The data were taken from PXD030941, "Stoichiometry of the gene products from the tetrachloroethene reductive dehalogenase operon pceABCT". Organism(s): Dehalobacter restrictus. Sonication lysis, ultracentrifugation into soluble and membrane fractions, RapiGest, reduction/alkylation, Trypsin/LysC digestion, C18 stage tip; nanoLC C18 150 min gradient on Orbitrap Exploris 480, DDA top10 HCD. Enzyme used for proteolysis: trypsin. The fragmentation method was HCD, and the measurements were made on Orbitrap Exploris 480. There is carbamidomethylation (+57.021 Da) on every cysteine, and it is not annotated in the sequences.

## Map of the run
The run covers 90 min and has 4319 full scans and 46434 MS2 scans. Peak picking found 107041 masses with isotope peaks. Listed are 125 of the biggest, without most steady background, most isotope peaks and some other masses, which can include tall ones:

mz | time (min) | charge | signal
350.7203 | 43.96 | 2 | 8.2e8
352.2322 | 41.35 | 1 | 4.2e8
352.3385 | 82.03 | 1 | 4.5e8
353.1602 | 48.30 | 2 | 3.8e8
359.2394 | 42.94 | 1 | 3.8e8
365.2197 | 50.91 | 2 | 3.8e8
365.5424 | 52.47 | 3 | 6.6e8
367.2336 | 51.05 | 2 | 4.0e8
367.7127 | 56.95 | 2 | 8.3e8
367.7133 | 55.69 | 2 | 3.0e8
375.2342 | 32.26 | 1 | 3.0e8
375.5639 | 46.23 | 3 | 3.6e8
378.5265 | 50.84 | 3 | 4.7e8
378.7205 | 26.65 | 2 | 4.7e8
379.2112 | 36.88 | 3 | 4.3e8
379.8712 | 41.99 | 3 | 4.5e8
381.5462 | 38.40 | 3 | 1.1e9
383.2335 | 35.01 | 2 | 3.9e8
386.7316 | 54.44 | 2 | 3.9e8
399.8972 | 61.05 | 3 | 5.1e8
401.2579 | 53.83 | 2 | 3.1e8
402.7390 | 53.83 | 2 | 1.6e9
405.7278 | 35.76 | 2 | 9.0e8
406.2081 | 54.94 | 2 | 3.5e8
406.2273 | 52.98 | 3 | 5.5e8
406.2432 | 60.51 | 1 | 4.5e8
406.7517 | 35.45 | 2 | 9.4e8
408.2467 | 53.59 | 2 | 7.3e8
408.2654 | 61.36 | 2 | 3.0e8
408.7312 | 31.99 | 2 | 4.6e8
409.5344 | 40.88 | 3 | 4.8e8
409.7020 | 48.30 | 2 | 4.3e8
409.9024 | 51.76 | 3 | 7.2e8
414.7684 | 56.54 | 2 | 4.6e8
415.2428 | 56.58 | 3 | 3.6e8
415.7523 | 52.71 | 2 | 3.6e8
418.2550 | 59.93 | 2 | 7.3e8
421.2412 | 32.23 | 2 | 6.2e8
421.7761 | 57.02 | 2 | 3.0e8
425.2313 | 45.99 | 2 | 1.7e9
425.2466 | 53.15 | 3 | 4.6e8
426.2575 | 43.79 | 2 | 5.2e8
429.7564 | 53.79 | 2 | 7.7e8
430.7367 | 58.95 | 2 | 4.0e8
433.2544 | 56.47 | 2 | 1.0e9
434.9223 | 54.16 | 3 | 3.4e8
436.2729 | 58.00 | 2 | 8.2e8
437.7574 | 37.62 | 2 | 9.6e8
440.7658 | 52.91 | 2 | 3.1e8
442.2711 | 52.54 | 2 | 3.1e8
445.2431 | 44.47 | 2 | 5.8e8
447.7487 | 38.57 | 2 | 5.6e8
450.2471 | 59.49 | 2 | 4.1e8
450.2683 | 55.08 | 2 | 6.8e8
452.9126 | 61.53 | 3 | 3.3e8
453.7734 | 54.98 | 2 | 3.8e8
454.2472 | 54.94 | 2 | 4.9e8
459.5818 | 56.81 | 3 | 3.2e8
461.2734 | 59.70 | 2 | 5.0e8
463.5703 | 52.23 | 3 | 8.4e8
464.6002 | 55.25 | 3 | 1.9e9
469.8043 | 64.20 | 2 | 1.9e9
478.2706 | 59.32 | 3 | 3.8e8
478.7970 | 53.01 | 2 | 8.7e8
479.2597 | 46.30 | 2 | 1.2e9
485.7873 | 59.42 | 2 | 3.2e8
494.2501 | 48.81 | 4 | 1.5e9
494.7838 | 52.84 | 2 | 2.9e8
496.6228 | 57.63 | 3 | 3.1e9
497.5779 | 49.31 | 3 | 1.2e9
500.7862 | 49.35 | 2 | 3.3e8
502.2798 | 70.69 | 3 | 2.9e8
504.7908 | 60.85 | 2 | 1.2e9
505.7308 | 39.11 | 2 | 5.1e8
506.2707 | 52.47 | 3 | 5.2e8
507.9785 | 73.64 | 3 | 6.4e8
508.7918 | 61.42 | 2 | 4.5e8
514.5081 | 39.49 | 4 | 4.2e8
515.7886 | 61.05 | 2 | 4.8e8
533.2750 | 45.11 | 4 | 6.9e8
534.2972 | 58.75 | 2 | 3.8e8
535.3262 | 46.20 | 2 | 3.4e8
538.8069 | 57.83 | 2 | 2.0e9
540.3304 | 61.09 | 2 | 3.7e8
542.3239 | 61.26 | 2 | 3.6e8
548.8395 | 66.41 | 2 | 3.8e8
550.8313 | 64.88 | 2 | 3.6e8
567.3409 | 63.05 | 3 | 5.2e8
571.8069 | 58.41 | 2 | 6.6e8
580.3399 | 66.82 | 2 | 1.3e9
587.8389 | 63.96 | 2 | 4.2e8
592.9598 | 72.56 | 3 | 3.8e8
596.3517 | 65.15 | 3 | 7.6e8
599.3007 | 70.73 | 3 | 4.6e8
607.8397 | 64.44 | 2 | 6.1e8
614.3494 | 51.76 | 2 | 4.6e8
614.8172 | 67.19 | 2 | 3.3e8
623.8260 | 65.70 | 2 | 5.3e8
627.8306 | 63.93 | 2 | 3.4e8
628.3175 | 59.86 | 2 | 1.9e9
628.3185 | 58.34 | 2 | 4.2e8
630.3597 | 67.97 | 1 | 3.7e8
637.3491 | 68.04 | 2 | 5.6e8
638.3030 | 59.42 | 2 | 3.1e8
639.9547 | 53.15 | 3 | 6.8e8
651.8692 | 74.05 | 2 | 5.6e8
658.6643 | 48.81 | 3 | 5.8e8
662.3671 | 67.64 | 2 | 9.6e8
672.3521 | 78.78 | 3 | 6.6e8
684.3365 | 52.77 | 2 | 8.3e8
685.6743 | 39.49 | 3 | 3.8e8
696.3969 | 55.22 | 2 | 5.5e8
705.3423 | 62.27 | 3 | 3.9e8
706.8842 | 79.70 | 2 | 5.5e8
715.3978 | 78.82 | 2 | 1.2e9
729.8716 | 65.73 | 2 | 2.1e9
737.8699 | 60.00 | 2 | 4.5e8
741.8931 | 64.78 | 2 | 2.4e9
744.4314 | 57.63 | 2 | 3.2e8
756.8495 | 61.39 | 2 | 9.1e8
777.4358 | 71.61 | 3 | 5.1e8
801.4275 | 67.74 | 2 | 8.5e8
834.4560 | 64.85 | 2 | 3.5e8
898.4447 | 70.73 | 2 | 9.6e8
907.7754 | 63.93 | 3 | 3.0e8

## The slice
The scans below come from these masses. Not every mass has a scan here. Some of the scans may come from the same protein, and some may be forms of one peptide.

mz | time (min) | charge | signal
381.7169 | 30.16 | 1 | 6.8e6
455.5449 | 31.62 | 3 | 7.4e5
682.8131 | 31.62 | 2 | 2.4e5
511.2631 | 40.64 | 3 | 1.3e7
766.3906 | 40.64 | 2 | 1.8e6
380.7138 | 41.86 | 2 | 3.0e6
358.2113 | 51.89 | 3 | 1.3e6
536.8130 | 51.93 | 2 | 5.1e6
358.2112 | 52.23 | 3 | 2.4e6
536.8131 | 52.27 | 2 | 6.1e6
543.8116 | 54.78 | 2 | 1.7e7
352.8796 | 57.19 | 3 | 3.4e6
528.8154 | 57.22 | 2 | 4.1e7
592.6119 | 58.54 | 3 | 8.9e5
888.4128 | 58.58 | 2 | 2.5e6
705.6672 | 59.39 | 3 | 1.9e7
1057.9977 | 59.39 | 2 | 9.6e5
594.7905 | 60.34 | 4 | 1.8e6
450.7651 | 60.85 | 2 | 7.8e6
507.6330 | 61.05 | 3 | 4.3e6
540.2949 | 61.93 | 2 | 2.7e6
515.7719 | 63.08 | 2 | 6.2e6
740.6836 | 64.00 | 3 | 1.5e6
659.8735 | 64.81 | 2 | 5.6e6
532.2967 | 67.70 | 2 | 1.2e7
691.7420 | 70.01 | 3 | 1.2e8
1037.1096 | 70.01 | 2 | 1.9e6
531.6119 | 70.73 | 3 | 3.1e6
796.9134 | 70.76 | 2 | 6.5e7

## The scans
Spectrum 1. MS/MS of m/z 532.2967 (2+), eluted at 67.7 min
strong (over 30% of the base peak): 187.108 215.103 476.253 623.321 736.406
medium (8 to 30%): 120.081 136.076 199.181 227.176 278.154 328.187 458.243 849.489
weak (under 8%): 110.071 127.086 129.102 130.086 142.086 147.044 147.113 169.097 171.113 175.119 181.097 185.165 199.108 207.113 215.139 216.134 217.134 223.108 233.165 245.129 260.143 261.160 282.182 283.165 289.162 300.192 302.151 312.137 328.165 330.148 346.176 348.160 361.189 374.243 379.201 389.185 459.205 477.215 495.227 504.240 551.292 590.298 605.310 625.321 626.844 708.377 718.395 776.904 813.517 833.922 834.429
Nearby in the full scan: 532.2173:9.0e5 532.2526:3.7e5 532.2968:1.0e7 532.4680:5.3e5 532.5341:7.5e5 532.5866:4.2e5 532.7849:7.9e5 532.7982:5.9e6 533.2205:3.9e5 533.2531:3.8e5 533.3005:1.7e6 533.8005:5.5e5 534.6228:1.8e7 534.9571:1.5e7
Peak identities:
mz,ion
147.113,y1
278.154,y2
379.201,y3
476.253,y4
623.321,y5
736.406,y6
849.489,y7
215.103,b2
328.187,b3
129.102,y1-H2O
130.086,y1-NH3
260.143,y2-H2O
361.189,y3-H2O
458.243,y4-H2O
605.310,y5-H2O
718.395,y6-H2O
187.108,a2
300.192,a3
171.113,int PT-CO
181.097,int PT-H2O
199.108,int PT
199.181,int IL-CO
217.134,int FP-CO
227.176,int IL
233.165,int LF-CO
245.129,int FP
261.160,int LF
312.137,int PTM-H2O
328.165,int FPT-H2O
330.148,int PTM
346.176,int FPT
374.243,int ILF
477.215,int FPTM
120.081,imm F
Suggested sequence: DVILFPTMK (confident, 99%)

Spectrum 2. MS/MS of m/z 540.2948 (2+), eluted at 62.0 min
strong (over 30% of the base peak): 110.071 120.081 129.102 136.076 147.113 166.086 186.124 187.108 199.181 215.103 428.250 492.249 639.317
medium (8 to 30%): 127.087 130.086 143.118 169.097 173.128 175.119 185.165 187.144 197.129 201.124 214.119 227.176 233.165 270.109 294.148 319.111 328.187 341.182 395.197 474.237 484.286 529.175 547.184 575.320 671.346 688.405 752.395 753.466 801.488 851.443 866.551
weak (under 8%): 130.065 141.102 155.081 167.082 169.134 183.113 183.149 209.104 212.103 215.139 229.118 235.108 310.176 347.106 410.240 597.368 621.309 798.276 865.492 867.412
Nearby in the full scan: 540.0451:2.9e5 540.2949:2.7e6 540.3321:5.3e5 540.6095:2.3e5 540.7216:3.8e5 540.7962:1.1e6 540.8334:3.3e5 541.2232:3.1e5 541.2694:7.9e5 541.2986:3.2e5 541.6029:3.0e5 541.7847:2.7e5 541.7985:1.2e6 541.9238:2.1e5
Against scan 1, this peptide measures about 16.00 Da heavier. Shared peaks include scan 1's b2, b3 and y1. Shifted by that mass: scan 1's y2 to 294.148, y3 to 395.197, y4 to 492.249, y5 to 639.317, y6 to 752.395.
Peak identities:
mz,ion
147.113,y1
294.148,y2
395.197,y3
492.249,y4
639.317,y5
752.395,y6
865.492,y7
215.103,b2
328.187,b3
129.102,y1-H2O
130.086,y1-NH3
428.250,y4-CH4SO
474.237,y4-H2O
575.320,y5-CH4SO
621.309,y5-H2O
688.405,y6-CH4SO
801.488,y7-CH4SO
310.176,b3-H2O
187.108,a2
199.181,int IL-CO
227.176,int IL
120.081,imm F
Suggested sequence: DVILFPTM[+15.9949]K (confident, 99%)

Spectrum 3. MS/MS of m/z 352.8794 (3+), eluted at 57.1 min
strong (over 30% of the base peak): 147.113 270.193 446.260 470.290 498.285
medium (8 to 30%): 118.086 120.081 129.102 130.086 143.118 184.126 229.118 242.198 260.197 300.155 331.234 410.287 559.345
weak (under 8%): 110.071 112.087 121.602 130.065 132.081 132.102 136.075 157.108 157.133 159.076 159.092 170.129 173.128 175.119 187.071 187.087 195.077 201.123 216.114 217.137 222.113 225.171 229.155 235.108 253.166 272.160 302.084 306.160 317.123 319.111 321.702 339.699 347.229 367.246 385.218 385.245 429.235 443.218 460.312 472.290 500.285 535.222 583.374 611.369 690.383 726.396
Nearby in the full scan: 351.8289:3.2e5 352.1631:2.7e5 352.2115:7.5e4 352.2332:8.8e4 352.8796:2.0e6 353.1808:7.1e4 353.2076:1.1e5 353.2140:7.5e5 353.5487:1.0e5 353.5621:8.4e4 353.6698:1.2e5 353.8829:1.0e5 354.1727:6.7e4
Peak identities:
mz,ion
147.113,y1
260.197,y2
331.234,y3
446.260,y4
559.345,y5
690.383,y6
270.193,b2
367.246,b3
184.126,b3++
498.285,b4
611.369,b5
726.396,b6
129.102,y1-H2O
130.086,y1-NH3
429.235,y4-NH3
385.218,y7-H2O++
253.166,b2-NH3
175.119,b3-H2O++
242.198,a2
470.290,a4
583.374,a5
159.076,int DA-CO
187.071,int DA
201.123,int LD-CO
229.118,int LD
300.155,int LDA
112.087,imm R-NH3
Suggested sequence: RLPMLDAIK (confident, 99%)

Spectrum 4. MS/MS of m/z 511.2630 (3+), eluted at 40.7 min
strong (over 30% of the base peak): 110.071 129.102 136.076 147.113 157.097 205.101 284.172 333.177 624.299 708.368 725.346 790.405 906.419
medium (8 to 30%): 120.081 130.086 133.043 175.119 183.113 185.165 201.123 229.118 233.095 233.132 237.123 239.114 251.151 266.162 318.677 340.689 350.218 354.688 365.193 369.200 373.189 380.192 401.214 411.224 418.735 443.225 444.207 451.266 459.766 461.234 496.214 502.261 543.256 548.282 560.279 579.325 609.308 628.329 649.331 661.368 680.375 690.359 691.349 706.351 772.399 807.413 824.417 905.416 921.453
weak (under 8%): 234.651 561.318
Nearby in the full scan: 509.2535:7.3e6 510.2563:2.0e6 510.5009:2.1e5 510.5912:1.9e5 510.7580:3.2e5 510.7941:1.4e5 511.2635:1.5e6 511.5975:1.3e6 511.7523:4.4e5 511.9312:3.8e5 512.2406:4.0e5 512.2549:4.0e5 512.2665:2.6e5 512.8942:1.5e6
Peak identities:
mz,ion
147.113,y1
333.177,y3
461.234,y4
624.299,y5
725.346,y6
824.417,y7
350.218,b3
451.266,b4
579.325,b5
708.368,b6
354.688,b6++
129.102,y1-H2O
130.086,y1-NH3
443.225,y4-H2O
444.207,y4-NH3
561.318,b5-H2O
690.359,b6-H2O
790.405,b7-NH3
185.165,a2
680.375,a6
183.113,int VT-H2O
201.123,int VT
229.118,int EV
239.114,int HT
251.151,int LH
496.214,int HTQE
110.071,imm H
136.076,imm Y
Suggested sequence: VLHTQEVTYQGEK (confident, 99%)
Probably co-isolated: ESTGFTPER [z=2] - y1 175.119, y3 401.214, y4 502.261, y5 649.331, y6 706.351

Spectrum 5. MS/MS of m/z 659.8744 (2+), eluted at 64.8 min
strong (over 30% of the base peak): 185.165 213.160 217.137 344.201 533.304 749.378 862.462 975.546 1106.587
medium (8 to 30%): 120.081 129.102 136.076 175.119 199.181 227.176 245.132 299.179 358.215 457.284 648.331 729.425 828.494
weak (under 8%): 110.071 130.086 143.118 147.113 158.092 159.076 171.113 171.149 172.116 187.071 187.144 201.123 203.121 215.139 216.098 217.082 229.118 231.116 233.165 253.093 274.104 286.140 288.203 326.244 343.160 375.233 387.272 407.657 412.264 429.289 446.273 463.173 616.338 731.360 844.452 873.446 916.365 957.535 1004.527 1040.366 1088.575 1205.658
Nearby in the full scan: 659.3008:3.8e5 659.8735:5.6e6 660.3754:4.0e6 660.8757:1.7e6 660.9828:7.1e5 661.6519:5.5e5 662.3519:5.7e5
Peak identities:
mz,ion
175.119,y1
288.203,y2
375.233,y3
446.273,y4
533.304,y5
648.331,y6
749.378,y7
862.462,y8
975.546,y9
1106.587,y10
1205.658,y11
213.160,b2
344.201,b3
457.284,b4
158.092,y1-NH3
844.452,y8-H2O
957.535,y9-H2O
1088.575,y10-H2O
185.165,a2
429.289,a4
159.076,int SA
187.144,int LT-CO
199.181,int LL-CO
201.123,int SI
203.121,int VM-CO
215.139,int LT
217.082,int TD
217.137,int ML-CO
227.176,int LL
231.116,int VM
245.132,int ML
274.104,int DSA
358.215,int MLL
Suggested sequence: LVMLLTDSASIR (confident, 99%)

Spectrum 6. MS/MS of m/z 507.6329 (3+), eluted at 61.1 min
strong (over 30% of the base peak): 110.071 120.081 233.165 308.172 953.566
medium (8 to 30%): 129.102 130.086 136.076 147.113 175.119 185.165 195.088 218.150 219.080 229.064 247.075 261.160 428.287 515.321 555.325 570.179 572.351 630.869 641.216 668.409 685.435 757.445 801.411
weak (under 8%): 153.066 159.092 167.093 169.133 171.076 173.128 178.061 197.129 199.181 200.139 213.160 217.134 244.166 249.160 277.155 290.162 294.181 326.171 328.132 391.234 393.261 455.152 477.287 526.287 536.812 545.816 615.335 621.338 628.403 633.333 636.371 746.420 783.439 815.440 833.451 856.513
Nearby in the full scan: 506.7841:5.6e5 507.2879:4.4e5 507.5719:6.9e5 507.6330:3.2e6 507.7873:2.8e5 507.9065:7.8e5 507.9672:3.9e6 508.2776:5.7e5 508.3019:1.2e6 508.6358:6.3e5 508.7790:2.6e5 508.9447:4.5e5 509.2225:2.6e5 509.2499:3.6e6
Peak identities:
mz,ion
147.113,y1
218.150,y2
428.287,y4
515.321,y5
628.403,y6
757.445,y7
856.513,y8
953.566,y9
477.287,y9++
545.816,y10++
630.869,y12++
261.160,b2
129.102,y1-H2O
130.086,y1-NH3
200.139,y2-H2O
249.160,y5-H2O++
536.812,y10-H2O++
233.165,a2
167.093,int GH-CO
169.133,int PV-CO
195.088,int GH
197.129,int PV
308.172,int IGH
326.171,int PVE
526.287,int PVEIS
110.071,imm H
120.081,imm F
Suggested sequence: FIIGHPVEISPLAK (confident, 99%)

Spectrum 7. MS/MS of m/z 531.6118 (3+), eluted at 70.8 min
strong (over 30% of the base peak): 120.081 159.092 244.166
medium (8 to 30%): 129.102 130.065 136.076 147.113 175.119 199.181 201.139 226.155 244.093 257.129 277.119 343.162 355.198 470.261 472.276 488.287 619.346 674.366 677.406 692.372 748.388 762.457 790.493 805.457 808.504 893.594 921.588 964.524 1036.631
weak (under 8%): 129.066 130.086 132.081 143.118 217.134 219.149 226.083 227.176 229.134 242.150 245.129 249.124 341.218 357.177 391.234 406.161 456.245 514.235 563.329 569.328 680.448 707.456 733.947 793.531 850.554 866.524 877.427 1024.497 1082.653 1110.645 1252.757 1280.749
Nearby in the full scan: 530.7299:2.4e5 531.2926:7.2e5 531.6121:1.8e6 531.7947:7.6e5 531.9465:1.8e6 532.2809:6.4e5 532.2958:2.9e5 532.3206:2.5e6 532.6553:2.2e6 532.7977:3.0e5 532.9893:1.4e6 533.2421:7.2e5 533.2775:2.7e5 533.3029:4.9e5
Peak identities:
mz,ion
147.113,y1
244.166,y2
472.276,y4
619.346,y5
748.388,y6
877.427,y7
1024.497,y8
227.176,b2
341.218,b3
470.261,b4
569.328,b5
129.102,y1-H2O
130.086,y1-NH3
226.155,y2-H2O
355.198,y3-H2O
199.181,a2
226.083,int NE-H2O
244.093,int NE
249.124,int FE-CO
277.119,int FE
343.162,int NEV
357.177,int INE
406.161,int FEE
456.245,int INEV
120.081,imm F
Suggested sequence: IINEVFEEFVEPK (confident, 99%)
Probably co-isolated: AGLIRPVTLWPFPK [z=3] - b2 129.066, b3 242.150, y3 391.234, y4 488.287, y5 674.366, b7 707.456, b8 808.504, b9 921.588

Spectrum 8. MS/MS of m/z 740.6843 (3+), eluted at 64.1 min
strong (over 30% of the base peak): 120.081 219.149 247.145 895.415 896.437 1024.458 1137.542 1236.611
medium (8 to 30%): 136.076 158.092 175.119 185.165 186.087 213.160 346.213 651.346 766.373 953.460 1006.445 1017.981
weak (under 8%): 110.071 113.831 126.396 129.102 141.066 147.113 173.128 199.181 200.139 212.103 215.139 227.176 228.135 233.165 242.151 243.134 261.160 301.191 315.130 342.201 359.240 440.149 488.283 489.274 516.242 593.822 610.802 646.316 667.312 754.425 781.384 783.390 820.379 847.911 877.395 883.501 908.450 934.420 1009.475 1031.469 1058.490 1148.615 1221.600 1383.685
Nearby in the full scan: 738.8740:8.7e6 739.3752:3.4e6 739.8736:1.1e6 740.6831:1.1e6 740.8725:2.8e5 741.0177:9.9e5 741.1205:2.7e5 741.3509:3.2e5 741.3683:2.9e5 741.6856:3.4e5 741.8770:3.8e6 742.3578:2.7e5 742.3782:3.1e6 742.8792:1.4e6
Peak identities:
mz,ion
175.119,y1
754.425,y6
593.822,y9++
783.390,y12++
847.911,y13++
896.437,y14++
953.460,y15++
1017.981,y16++
186.087,b2
315.130,b3
1009.475,y16-NH3++
158.092,a2
489.274,int EVFI
120.081,imm F
136.076,imm Y
Suggested sequence: NAENPEYTDRFEVFIYGR (confident, 99%)

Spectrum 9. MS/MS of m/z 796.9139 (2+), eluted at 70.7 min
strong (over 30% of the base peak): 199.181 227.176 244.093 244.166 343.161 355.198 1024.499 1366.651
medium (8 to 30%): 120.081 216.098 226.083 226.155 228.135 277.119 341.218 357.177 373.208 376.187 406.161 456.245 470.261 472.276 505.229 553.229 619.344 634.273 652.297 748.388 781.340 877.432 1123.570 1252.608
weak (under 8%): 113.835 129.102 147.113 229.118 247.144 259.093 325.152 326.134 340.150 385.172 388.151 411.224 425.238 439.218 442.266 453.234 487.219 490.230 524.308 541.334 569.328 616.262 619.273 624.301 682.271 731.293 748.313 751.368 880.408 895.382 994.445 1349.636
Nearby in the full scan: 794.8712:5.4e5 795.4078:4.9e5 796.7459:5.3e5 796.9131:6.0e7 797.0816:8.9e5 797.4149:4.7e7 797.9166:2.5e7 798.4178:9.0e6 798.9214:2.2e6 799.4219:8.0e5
Same neutral mass as scan 7, at another charge and at about the same time. Shared peaks include scan 7's b5, y1, y2, y4, y5, y6, y7 and y8.
Peak identities:
mz,ion
147.113,y1
244.166,y2
373.208,y3
472.276,y4
619.344,y5
748.388,y6
877.432,y7
439.218,y7++
1024.499,y8
1123.570,y9
1252.608,y10
1366.651,y11
227.176,b2
341.218,b3
470.261,b4
569.328,b5
129.102,y1-H2O
226.155,y2-H2O
355.198,y3-H2O
453.234,b4-NH3
199.181,a2
442.266,a4
541.334,a5
216.098,int NE-CO
226.083,int NE-H2O
228.135,int IN
229.118,int EV
244.093,int NE
247.144,int VF
259.093,int EE
277.119,int FE
325.152,int NEV-H2O
343.161,int NEV
357.177,int INE
376.187,int EVF
388.151,int FEE-H2O
406.161,int FEE
456.245,int INEV
490.230,int NEVF
505.229,int EVFE
553.229,int FEEF
120.081,imm F
Suggested sequence: IINEVFEEFVEPK (confident, 99%)

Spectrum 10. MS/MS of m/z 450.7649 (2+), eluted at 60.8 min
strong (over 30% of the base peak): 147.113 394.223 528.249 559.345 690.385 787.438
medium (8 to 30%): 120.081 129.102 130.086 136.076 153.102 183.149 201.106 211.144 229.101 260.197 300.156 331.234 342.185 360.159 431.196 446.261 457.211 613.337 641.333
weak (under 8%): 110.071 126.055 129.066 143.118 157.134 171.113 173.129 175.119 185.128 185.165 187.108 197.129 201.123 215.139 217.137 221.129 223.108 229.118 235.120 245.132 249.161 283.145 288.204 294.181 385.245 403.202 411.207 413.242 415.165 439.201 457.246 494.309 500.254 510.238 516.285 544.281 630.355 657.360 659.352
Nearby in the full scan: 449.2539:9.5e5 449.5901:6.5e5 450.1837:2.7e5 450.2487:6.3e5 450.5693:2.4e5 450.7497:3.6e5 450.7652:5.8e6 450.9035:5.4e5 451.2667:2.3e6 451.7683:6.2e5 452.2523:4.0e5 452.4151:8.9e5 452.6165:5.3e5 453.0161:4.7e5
Compared with scan 3, this peptide measures about 156.10 Da lighter. Recurring here: scan 3's y1, y2, y3, y4, y5 and y6. Moved by the same mass: that scan's b3 to 211.144 (b2 here), b4 to 342.185 (b3 here).
Peak identities:
mz,ion
147.113,y1
260.197,y2
331.234,y3
446.261,y4
559.345,y5
690.385,y6
787.438,y7
394.223,y7++
211.144,b2
342.185,b3
641.333,b6
129.102,y1-H2O
130.086,y1-NH3
183.149,a2
613.337,a6
157.134,int AI-CO
185.128,int AI
201.106,int PM-CO
201.123,int LD-CO
217.137,int ML-CO
229.101,int PM
229.118,int LD
245.132,int ML
300.156,int LDA
360.159,int MLD
413.242,int LDAI
431.196,int MLDA
457.211,int PMLD
528.249,int PMLDA
Suggested sequence: LPMLDAIK (confident, 99%)

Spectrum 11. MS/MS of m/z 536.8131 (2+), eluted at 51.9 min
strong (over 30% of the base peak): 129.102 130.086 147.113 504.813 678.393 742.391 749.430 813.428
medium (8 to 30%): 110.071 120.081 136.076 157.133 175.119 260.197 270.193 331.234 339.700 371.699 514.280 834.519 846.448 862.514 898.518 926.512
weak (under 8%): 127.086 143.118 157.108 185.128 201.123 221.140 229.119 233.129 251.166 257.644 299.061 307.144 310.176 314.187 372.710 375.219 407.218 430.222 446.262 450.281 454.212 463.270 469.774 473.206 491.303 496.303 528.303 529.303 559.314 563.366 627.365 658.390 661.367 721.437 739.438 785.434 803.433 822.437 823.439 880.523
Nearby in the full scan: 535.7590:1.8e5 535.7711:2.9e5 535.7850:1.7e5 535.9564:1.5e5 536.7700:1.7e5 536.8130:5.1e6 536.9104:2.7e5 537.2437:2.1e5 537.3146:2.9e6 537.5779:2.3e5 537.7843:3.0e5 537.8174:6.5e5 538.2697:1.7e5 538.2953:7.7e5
Compared with scan 3, the neutral mass is about 16.00 Da heavier. Recurring here: scan 3's b2, y1, y2, y3 and y4. Moved by the same mass: that scan's b4 to 514.280, b5 to 627.365, b6 to 742.391.
Peak identities:
mz,ion
147.113,y1
260.197,y2
331.234,y3
446.262,y4
803.433,y7
270.193,b2
514.280,b4
257.644,b4++
627.365,b5
314.187,b5++
742.391,b6
371.699,b6++
813.428,b7
407.218,b7++
926.512,b8
129.102,y1-H2O
130.086,y1-NH3
739.438,y7-CH4SO
450.281,b4-CH4SO
563.366,b5-CH4SO
678.393,b6-CH4SO
749.430,b7-CH4SO
862.514,b8-CH4SO
785.434,a7
898.518,a8
504.813,precursor-CH4SO++
528.303,precursor-NH3++
157.133,int AI-CO
185.128,int AI
201.123,int LD-CO
229.119,int LD
473.206,int PM[+15.9949]LD
Suggested sequence: RLPM[+15.9949]LDAIK (confident, 99%)

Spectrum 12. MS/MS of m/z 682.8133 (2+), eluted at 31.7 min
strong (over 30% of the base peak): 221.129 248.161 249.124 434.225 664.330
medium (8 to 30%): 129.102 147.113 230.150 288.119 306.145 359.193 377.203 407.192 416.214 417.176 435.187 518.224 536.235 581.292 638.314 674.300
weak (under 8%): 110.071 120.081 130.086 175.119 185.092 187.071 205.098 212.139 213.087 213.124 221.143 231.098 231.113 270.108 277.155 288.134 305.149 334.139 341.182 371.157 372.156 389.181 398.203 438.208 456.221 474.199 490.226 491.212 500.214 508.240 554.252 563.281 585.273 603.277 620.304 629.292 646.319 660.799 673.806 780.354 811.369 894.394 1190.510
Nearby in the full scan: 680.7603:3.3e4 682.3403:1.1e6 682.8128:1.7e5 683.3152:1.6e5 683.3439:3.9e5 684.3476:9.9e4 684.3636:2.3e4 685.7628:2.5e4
Peak identities:
mz,ion
175.119,y1
554.252,y4
780.354,y6
894.394,y7
585.273,b5
811.369,b7
1190.510,b10
673.806,precursor-H2O++
674.300,precursor-NH3++
Suggested sequence: RNAENPEYTDR (fairly confident, 90%)

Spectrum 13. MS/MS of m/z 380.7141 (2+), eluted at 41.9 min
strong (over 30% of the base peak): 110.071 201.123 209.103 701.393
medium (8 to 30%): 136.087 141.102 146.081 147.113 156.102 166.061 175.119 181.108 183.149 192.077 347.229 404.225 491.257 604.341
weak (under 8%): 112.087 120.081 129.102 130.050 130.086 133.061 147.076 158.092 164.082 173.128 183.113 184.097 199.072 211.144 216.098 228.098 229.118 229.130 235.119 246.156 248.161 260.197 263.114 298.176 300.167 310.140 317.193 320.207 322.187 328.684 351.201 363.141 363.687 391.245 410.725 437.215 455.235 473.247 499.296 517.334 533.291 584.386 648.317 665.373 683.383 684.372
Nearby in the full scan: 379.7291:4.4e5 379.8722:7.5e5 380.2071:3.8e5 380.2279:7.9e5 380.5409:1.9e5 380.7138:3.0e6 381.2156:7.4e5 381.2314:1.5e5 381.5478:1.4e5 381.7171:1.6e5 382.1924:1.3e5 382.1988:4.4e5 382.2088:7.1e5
Peak identities:
mz,ion
147.113,y1
260.197,y2
347.229,y3
517.334,y5
129.102,y1-H2O
130.086,y1-NH3
216.098,a2
Suggested sequence: NEGISIK (tentative, 60%)

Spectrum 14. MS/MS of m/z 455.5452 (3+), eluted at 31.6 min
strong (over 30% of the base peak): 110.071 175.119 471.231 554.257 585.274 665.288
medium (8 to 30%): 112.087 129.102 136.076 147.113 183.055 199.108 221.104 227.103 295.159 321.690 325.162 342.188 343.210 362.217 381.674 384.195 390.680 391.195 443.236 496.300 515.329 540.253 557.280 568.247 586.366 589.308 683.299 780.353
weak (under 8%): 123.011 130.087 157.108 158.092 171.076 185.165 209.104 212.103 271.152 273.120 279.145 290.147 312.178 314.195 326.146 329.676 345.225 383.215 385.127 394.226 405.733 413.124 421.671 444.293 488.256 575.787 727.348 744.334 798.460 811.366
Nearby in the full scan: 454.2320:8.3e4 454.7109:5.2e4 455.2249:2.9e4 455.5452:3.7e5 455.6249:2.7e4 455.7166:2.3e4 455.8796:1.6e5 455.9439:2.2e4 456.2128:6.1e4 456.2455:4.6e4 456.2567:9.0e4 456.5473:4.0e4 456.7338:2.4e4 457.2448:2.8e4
Same neutral mass as scan 12, at another charge and at about the same time. Shared peaks include scan 12's b5, b7, y1, y4 and y6.
Peak identities:
mz,ion
175.119,y1
290.147,y2
391.195,y3
554.257,y4
683.299,y5
780.353,y6
390.680,y6++
271.152,b2
342.188,b3
471.231,b4
585.274,b5
811.366,b7
157.108,y1-H2O
158.092,y1-NH3
273.120,y2-NH3
381.674,y6-H2O++
325.162,b3-NH3
568.247,b5-NH3
314.195,a3
443.236,a4
557.280,a5
199.108,int PE-CO
212.103,int NP
227.103,int PE
112.087,imm R-NH3
136.076,imm Y
Suggested sequence: RNAENPEYTDR (confident, 99%)

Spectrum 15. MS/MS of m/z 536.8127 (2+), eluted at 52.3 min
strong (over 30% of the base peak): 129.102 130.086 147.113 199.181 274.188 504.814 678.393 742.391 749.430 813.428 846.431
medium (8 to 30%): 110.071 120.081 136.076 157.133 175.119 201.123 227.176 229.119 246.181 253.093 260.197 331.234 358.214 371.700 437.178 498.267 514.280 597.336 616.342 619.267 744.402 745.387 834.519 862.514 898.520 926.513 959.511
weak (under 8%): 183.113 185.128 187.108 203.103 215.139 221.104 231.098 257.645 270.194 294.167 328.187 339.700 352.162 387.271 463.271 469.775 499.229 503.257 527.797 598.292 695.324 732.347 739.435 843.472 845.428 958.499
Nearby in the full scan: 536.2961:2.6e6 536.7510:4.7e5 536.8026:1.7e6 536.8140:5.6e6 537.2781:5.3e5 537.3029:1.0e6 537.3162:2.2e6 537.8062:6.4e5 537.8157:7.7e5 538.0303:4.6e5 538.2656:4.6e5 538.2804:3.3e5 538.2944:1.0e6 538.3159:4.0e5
The same precursor as scan 11 and at about the same time. Recurring here: scan 11's b4++, b6, b6++, b7, b8, y1, y2 and y3.
Peak identities:
mz,ion
147.113,y1
260.197,y2
331.234,y3
270.194,b2
514.280,b4
257.645,b4++
742.391,b6
371.700,b6++
813.428,b7
926.513,b8
129.102,y1-H2O
130.086,y1-NH3
739.435,y7-CH4SO
678.393,b6-CH4SO
749.430,b7-CH4SO
862.514,b8-CH4SO
898.520,a8
504.814,precursor-CH4SO++
Suggested sequence: RLPM[+15.9949]LDAIK (confident, 99%)

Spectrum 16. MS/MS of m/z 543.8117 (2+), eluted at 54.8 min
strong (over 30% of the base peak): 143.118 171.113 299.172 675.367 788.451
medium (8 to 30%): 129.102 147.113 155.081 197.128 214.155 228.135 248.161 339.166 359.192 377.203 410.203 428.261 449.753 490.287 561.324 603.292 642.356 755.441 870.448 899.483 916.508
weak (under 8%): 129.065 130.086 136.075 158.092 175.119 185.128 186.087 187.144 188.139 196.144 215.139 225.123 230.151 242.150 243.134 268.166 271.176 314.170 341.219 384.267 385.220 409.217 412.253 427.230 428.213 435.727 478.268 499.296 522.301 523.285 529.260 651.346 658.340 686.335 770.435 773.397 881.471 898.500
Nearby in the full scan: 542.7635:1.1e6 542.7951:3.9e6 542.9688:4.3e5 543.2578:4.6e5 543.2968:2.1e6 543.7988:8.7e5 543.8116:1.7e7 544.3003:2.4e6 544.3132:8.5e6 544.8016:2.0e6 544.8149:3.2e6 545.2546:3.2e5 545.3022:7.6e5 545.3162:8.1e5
Peak identities:
mz,ion
147.113,y1
248.161,y2
377.203,y3
490.287,y4
561.324,y5
675.367,y6
788.451,y7
916.508,y8
171.113,b2
299.172,b3
412.253,b4
129.102,y1-H2O
130.086,y1-NH3
230.151,y2-H2O
359.192,y3-H2O
658.340,y6-NH3
770.435,y7-H2O
898.500,y8-H2O
899.483,y8-NH3
449.753,y8-H2O++
143.118,a2
271.176,a3
158.092,int NA-CO
185.128,int AL
186.087,int NA
214.155,int LQ-CO
215.139,int LE-CO
225.123,int LE-H2O
228.135,int IN
242.150,int LQ
243.134,int LE
314.170,int ALE
427.230,int QINA
428.213,int NALE
Suggested sequence: GLQINALETK (confident, 99%)

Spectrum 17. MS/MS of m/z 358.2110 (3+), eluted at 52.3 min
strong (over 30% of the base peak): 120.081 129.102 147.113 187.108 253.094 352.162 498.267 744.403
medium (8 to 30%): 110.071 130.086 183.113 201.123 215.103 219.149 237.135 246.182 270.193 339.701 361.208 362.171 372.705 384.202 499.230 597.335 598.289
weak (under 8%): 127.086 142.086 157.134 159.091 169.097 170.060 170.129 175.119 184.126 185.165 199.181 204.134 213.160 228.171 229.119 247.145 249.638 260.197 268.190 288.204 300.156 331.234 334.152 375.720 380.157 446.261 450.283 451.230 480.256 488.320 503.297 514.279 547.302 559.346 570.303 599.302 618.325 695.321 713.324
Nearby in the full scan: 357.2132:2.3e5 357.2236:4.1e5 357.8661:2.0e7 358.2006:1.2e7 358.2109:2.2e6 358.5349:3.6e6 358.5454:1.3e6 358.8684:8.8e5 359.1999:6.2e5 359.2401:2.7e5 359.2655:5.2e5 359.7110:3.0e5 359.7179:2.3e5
Same neutral mass as scan 15, in a different charge state and at about the same time. Shared peaks include scan 15's b2, b4, y1, y2 and y3.
Peak identities:
mz,ion
147.113,y1
260.197,y2
331.234,y3
446.261,y4
559.346,y5
270.193,b2
184.126,b3++
514.279,b4
129.102,y1-H2O
130.086,y1-NH3
127.086,b2-NH3++
175.119,b3-H2O++
450.283,b4-CH4SO
Suggested sequence: RLPM[+15.9949]LDAIK (confident, 99%)

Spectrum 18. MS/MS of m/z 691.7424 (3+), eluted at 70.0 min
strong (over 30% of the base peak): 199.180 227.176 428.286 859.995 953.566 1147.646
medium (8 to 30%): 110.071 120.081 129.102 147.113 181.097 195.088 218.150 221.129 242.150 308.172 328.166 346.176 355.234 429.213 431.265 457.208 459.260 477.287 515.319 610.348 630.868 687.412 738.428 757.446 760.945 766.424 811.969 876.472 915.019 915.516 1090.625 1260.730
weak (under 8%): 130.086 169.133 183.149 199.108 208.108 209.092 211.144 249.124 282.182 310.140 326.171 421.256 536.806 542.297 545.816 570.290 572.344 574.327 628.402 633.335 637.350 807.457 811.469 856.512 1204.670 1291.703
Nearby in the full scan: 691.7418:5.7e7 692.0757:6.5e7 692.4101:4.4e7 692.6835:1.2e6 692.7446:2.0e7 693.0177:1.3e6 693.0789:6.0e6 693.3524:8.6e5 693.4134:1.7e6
Relative to scan 6, the neutral mass is about 552.33 Da heavier. Shared peaks include that scan's y5, y6, y7, y8, y9, y9++, y10++ and y12++.
Peak identities:
mz,ion
147.113,y1
218.150,y2
428.286,y4
515.319,y5
628.402,y6
757.446,y7
856.512,y8
953.566,y9
477.287,y9++
1090.625,y10
545.816,y10++
1147.646,y11
574.327,y11++
1260.730,y12
630.868,y12++
687.412,y13++
760.945,y14++
811.469,y15++
859.995,y16++
227.176,b2
355.234,b3
129.102,y1-H2O
130.086,y1-NH3
536.806,y10-H2O++
915.019,y17-H2O++
915.516,y17-NH3++
199.180,a2
181.097,int PT-H2O
183.149,int PL-CO
195.088,int GH
199.108,int PT
211.144,int PL
221.129,int TF-CO
242.150,int IQ
249.124,int TF
282.182,int PLA
308.172,int IGH
326.171,int PVE
328.166,int PTF-H2O
346.176,int PTF
421.256,int IIGH
431.265,int FIIG
459.260,int PTFI
572.344,int PTFII
110.071,imm H
120.081,imm F
811.969,y15++ isotope
Suggested sequence: LIQPTFIIGHPVEISPLAK (confident, 99%)

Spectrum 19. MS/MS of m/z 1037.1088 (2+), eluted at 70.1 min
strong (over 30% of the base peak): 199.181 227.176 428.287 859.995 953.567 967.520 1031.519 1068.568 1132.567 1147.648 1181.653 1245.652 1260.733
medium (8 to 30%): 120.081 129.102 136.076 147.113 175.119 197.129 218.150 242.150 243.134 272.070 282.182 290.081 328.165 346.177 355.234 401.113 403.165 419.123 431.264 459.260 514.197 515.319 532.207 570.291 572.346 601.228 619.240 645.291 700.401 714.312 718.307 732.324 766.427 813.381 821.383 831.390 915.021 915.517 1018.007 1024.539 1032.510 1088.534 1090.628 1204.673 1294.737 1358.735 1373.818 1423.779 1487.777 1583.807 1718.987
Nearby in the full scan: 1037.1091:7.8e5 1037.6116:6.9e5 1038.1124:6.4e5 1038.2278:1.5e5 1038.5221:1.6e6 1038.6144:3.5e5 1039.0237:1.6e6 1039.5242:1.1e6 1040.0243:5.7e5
The same neutral mass as scan 18, at another charge and at about the same time. The peaks in common include scan 18's y2, y4, y5, y9, y10, y11, y12 and y16++.
Peak identities:
mz,ion
147.113,y1
218.150,y2
428.287,y4
515.319,y5
953.567,y9
1090.628,y10
1147.648,y11
1260.733,y12
1373.818,y13
1718.987,y16
859.995,y16++
227.176,b2
355.234,b3
700.401,b6
129.102,y1-H2O
915.021,y17-H2O++
915.517,y17-NH3++
199.181,a2
282.182,int PLA
328.165,int PTF-H2O
346.177,int PTF
431.264,int FIIG
459.260,int PTFI
572.346,int PTFII
120.081,imm F
Suggested sequence: LIQPTFIIGHPVEISPLAK (confident, 99%)

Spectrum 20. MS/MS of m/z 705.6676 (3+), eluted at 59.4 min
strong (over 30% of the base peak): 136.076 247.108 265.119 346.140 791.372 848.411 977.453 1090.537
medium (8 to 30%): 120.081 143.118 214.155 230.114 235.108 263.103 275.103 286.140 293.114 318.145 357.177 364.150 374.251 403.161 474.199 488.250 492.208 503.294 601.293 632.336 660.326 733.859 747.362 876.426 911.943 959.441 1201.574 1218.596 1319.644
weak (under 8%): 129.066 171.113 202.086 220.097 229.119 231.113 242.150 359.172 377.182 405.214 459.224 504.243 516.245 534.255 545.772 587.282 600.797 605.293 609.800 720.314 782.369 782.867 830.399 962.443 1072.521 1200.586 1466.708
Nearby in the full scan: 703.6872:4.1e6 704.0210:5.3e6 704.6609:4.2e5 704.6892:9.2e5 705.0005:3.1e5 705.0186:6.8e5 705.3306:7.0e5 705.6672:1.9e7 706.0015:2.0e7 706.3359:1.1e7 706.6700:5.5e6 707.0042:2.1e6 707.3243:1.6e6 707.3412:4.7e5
Peak identities:
mz,ion
374.251,y3
503.294,y4
632.336,y5
747.362,y6
848.411,y7
977.453,y8
1090.537,y9
545.772,y9++
1218.596,y10
609.800,y10++
1319.644,y11
660.326,y11++
1466.708,y12
733.859,y12++
791.372,y13++
876.426,y15++
911.943,y16++
293.114,b2
364.150,b3
534.255,b5
830.399,y7-H2O
959.441,y8-H2O
1072.521,y9-H2O
1200.586,y10-H2O
1201.574,y10-NH3
600.797,y10-H2O++
601.293,y10-NH3++
782.369,y13-H2O++
782.867,y13-NH3++
275.103,b2-H2O
346.140,b3-H2O
403.161,b4-H2O
516.245,b5-H2O
265.119,a2
129.066,int AG
143.118,int GI-CO
171.113,int GI
214.155,int QI-CO
229.119,int ID
230.114,int TQ
235.108,int YA
242.150,int QI
263.103,int DF
286.140,int GID
357.177,int AGID
359.172,int FTQ-H2O
377.182,int FTQ
405.214,int YAGI
492.208,int DFTQ
120.081,imm F
136.076,imm Y
Suggested sequence: EYAGIDFTQIETDEEARK (confident, 99%)

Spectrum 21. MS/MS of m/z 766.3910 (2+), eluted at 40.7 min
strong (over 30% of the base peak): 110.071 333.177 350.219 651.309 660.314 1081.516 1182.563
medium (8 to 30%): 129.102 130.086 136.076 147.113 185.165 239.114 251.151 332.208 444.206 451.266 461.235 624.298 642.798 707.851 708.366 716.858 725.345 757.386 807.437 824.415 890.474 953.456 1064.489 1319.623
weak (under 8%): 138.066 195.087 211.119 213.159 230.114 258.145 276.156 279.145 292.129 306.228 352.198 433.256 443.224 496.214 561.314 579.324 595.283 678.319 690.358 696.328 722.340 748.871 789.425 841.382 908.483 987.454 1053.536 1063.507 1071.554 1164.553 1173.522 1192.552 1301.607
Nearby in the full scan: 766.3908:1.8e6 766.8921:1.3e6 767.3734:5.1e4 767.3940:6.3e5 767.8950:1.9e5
The same neutral mass as scan 4, at another charge and at about the same time. The peaks in common include scan 4's b5, b6, y1, y3, y4, y5, y6 and y7.
Peak identities:
mz,ion
147.113,y1
276.156,y2
333.177,y3
461.235,y4
624.298,y5
725.345,y6
824.415,y7
953.456,y8
1081.516,y9
1182.563,y10
1319.623,y11
660.314,y11++
716.858,y12++
213.159,b2
350.219,b3
451.266,b4
579.324,b5
708.366,b6
807.437,b7
908.483,b8
1071.554,b9
129.102,y1-H2O
130.086,y1-NH3
258.145,y2-H2O
443.224,y4-H2O
444.206,y4-NH3
1063.507,y9-H2O
1064.489,y9-NH3
1164.553,y10-H2O
1301.607,y11-H2O
651.309,y11-H2O++
707.851,y12-H2O++
332.208,b3-H2O
433.256,b4-H2O
561.314,b5-H2O
690.358,b6-H2O
789.425,b7-H2O
890.474,b8-H2O
1053.536,b9-H2O
185.165,a2
757.386,precursor-H2O++
211.119,int HT-CO
230.114,int TQ
239.114,int HT
251.151,int LH
292.129,int YQ
352.198,int LHT
496.214,int HTQE
110.071,imm H
136.076,imm Y
Suggested sequence: VLHTQEVTYQGEK (confident, 99%)

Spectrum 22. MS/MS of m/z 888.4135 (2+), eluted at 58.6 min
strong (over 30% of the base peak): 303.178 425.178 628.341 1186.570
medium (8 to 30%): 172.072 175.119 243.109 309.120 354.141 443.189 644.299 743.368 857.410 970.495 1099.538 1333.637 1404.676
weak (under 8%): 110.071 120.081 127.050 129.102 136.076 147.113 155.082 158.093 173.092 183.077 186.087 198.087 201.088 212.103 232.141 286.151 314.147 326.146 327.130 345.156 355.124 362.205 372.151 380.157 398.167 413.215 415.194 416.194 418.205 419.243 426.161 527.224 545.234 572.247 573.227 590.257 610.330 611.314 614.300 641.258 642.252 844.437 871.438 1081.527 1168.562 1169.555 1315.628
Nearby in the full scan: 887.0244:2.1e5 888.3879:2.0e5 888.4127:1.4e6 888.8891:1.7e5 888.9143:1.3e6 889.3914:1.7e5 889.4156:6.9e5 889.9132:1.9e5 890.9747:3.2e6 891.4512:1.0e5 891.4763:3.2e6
Peak identities:
mz,ion
175.119,y1
303.178,y2
418.205,y3
628.341,y5
743.368,y6
857.410,y7
970.495,y8
1099.538,y9
1186.570,y10
1333.637,y11
1404.676,y12
201.088,b2
372.151,b4
443.189,b5
590.257,b6
158.093,y1-NH3
286.151,y2-NH3
610.330,y5-H2O
611.314,y5-NH3
1081.527,y9-H2O
1168.562,y10-H2O
1315.628,y11-H2O
183.077,b2-H2O
354.141,b4-H2O
355.124,b4-NH3
425.178,b5-H2O
426.161,b5-NH3
572.247,b6-H2O
573.227,b6-NH3
173.092,a2
415.194,a5
172.072,int GN
186.087,int NA
243.109,int AGN
314.147,int AGNA
327.130,int NDP
120.081,imm F
Suggested sequence: EAGNAFSELNDPIDQR (confident, 99%)

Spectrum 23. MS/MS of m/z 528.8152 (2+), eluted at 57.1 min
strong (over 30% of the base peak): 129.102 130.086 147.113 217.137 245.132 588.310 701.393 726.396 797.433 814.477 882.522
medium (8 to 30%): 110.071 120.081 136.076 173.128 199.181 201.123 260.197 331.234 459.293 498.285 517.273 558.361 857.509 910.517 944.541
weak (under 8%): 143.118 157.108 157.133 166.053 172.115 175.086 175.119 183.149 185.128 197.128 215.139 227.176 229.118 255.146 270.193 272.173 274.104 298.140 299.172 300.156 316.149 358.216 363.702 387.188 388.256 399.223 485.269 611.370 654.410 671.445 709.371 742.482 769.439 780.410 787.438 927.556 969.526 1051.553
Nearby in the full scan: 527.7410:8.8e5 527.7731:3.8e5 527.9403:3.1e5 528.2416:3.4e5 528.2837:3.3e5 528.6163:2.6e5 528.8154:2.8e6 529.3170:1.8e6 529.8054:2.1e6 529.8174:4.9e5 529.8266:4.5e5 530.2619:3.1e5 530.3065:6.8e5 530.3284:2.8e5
Same neutral mass as scan 3, at another charge and at about the same time. Shared peaks include that scan's b2, b4, b5, b6, y1, y2 and y3.
Peak identities:
mz,ion
147.113,y1
260.197,y2
331.234,y3
787.438,y7
270.193,b2
498.285,b4
611.370,b5
726.396,b6
363.702,b6++
797.433,b7
399.223,b7++
910.517,b8
129.102,y1-H2O
130.086,y1-NH3
709.371,b6-NH3
780.410,b7-NH3
769.439,a7
882.522,a8
157.133,int AI-CO
185.128,int AI
201.123,int LD-CO
217.137,int ML-CO
229.118,int LD
245.132,int ML
300.156,int LDA
Suggested sequence: RLPMLDAIK (confident, 99%)

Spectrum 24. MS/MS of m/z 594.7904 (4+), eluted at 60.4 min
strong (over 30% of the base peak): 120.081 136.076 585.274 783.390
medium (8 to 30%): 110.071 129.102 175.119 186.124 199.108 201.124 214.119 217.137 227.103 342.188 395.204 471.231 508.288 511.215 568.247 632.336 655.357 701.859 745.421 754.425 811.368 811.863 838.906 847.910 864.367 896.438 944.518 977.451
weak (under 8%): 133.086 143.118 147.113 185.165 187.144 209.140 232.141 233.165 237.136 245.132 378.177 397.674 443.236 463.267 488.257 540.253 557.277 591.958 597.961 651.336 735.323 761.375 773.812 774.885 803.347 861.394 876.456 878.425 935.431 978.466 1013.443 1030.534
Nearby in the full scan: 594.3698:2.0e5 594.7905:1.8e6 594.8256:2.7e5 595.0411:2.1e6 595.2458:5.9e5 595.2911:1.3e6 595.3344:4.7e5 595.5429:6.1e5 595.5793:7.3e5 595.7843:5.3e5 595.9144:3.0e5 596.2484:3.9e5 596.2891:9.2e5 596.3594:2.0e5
Relative to scan 8, the neutral mass is about 156.10 Da heavier. Shared peaks include that scan's y1, y6, y12++, y13++ and y14++. Shifted by that mass: scan 8's b2 to 342.188 (b3 here), b3 to 471.231 (b4 here).
Peak identities:
mz,ion
175.119,y1
232.141,y2
395.204,y3
508.288,y4
655.357,y5
754.425,y6
1030.534,y8
651.336,y10++
701.859,y11++
783.390,y12++
847.910,y13++
896.438,y14++
597.961,y14+++
342.188,b3
471.231,b4
585.274,b5
811.368,b7
811.863,b13++
861.394,b14++
378.177,y3-NH3
774.885,y12-NH3++
838.906,y13-H2O++
568.247,b5-NH3
397.674,b7-NH3++
803.347,b13-NH3++
443.236,a4
557.277,a5
199.108,int PE-CO
227.103,int PE
120.081,imm F
136.076,imm Y
Suggested sequence: RNAENPEYTDRFEVFIYGR (confident, 99%)

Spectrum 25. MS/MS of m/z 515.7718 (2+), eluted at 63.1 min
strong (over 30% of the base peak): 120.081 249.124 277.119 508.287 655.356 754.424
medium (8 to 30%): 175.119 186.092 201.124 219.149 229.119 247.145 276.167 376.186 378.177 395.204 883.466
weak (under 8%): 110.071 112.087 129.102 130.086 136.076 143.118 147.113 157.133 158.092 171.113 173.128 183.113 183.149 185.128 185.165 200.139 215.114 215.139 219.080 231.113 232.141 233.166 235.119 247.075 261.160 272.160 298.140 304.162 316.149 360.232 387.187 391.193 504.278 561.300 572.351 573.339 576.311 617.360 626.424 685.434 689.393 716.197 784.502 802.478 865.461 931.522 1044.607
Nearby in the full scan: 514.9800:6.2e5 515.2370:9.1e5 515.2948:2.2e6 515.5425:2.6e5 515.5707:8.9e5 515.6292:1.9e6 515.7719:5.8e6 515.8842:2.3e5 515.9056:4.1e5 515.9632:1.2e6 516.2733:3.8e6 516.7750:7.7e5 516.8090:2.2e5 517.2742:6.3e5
Relative to scan 24, the neutral mass is about 1345.60 Da lighter. Shared peaks include scan 24's y1, y2, y3, y4, y5 and y6.
Peak identities:
mz,ion
175.119,y1
232.141,y2
395.204,y3
508.287,y4
655.356,y5
754.424,y6
883.466,y7
277.119,b2
376.186,b3
158.092,y1-NH3
215.114,y2-NH3
378.177,y3-NH3
865.461,y7-H2O
249.124,a2
219.149,int VF-CO
233.166,int FI-CO
247.145,int VF
261.160,int FI
112.087,imm R-NH3
120.081,imm F
136.076,imm Y
Suggested sequence: FEVFIYGR (confident, 99%)
Probably co-isolated: IDTVALELLSEGRK [z=3] - y1 147.113, b2 229.119, y5 576.311, y6 689.393, y7 802.478, y8 931.522, y9 1044.607

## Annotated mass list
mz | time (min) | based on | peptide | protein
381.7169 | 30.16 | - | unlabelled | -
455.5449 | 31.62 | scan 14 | RNAENPEYTDR | lysS
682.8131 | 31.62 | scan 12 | RNAENPEYTDR | lysS
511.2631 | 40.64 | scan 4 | VLHTQEVTYQGEK | lysS
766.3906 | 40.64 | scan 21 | VLHTQEVTYQGEK | lysS
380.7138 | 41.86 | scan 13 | NEGISIK (uncertain) | lysS, if the peptide is right
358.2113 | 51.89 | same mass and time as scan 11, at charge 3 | RLPM[+15.9949]LDAIK | lysS
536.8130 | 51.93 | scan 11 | RLPM[+15.9949]LDAIK | lysS
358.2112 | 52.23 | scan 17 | RLPM[+15.9949]LDAIK | lysS
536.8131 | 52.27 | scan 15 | RLPM[+15.9949]LDAIK | lysS
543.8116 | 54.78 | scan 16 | GLQINALETK | lysS
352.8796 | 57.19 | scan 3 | RLPMLDAIK | lysS
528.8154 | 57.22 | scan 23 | RLPMLDAIK | lysS
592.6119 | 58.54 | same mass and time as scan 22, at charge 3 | EAGNAFSELNDPIDQR | lysS
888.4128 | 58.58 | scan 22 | EAGNAFSELNDPIDQR | lysS
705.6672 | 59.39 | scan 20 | EYAGIDFTQIETDEEARK | lysS
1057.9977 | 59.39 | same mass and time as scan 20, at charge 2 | EYAGIDFTQIETDEEARK | lysS
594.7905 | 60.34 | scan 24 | RNAENPEYTDRFEVFIYGR | lysS
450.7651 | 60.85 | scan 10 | LPMLDAIK | lysS
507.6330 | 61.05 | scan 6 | FIIGHPVEISPLAK | lysS
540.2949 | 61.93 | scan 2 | DVILFPTM[+15.9949]K | lysS
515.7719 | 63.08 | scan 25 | FEVFIYGR | lysS
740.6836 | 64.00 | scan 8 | NAENPEYTDRFEVFIYGR | lysS
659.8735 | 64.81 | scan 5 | LVMLLTDSASIR | lysS
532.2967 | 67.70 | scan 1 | DVILFPTMK | lysS
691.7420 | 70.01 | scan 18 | LIQPTFIIGHPVEISPLAK | lysS
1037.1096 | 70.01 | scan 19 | LIQPTFIIGHPVEISPLAK | lysS
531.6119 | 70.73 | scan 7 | IINEVFEEFVEPK | lysS
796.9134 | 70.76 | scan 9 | IINEVFEEFVEPK | lysS

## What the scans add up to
- Scans 1, 2, 3, 4, 5, 6, 7, 8, 9, 10, 11, 12, 14, 15, 16, 17, 18, 19, 20, 21, 22, 23, 24 and 25: 15 peptides of Lysine--tRNA ligase (lysS, A0A857DGK2). These scans cover residues 289-301, 310-336, 342-351, 354-420 and 465-485 of its 489 residues. Scan 13 may belong here too.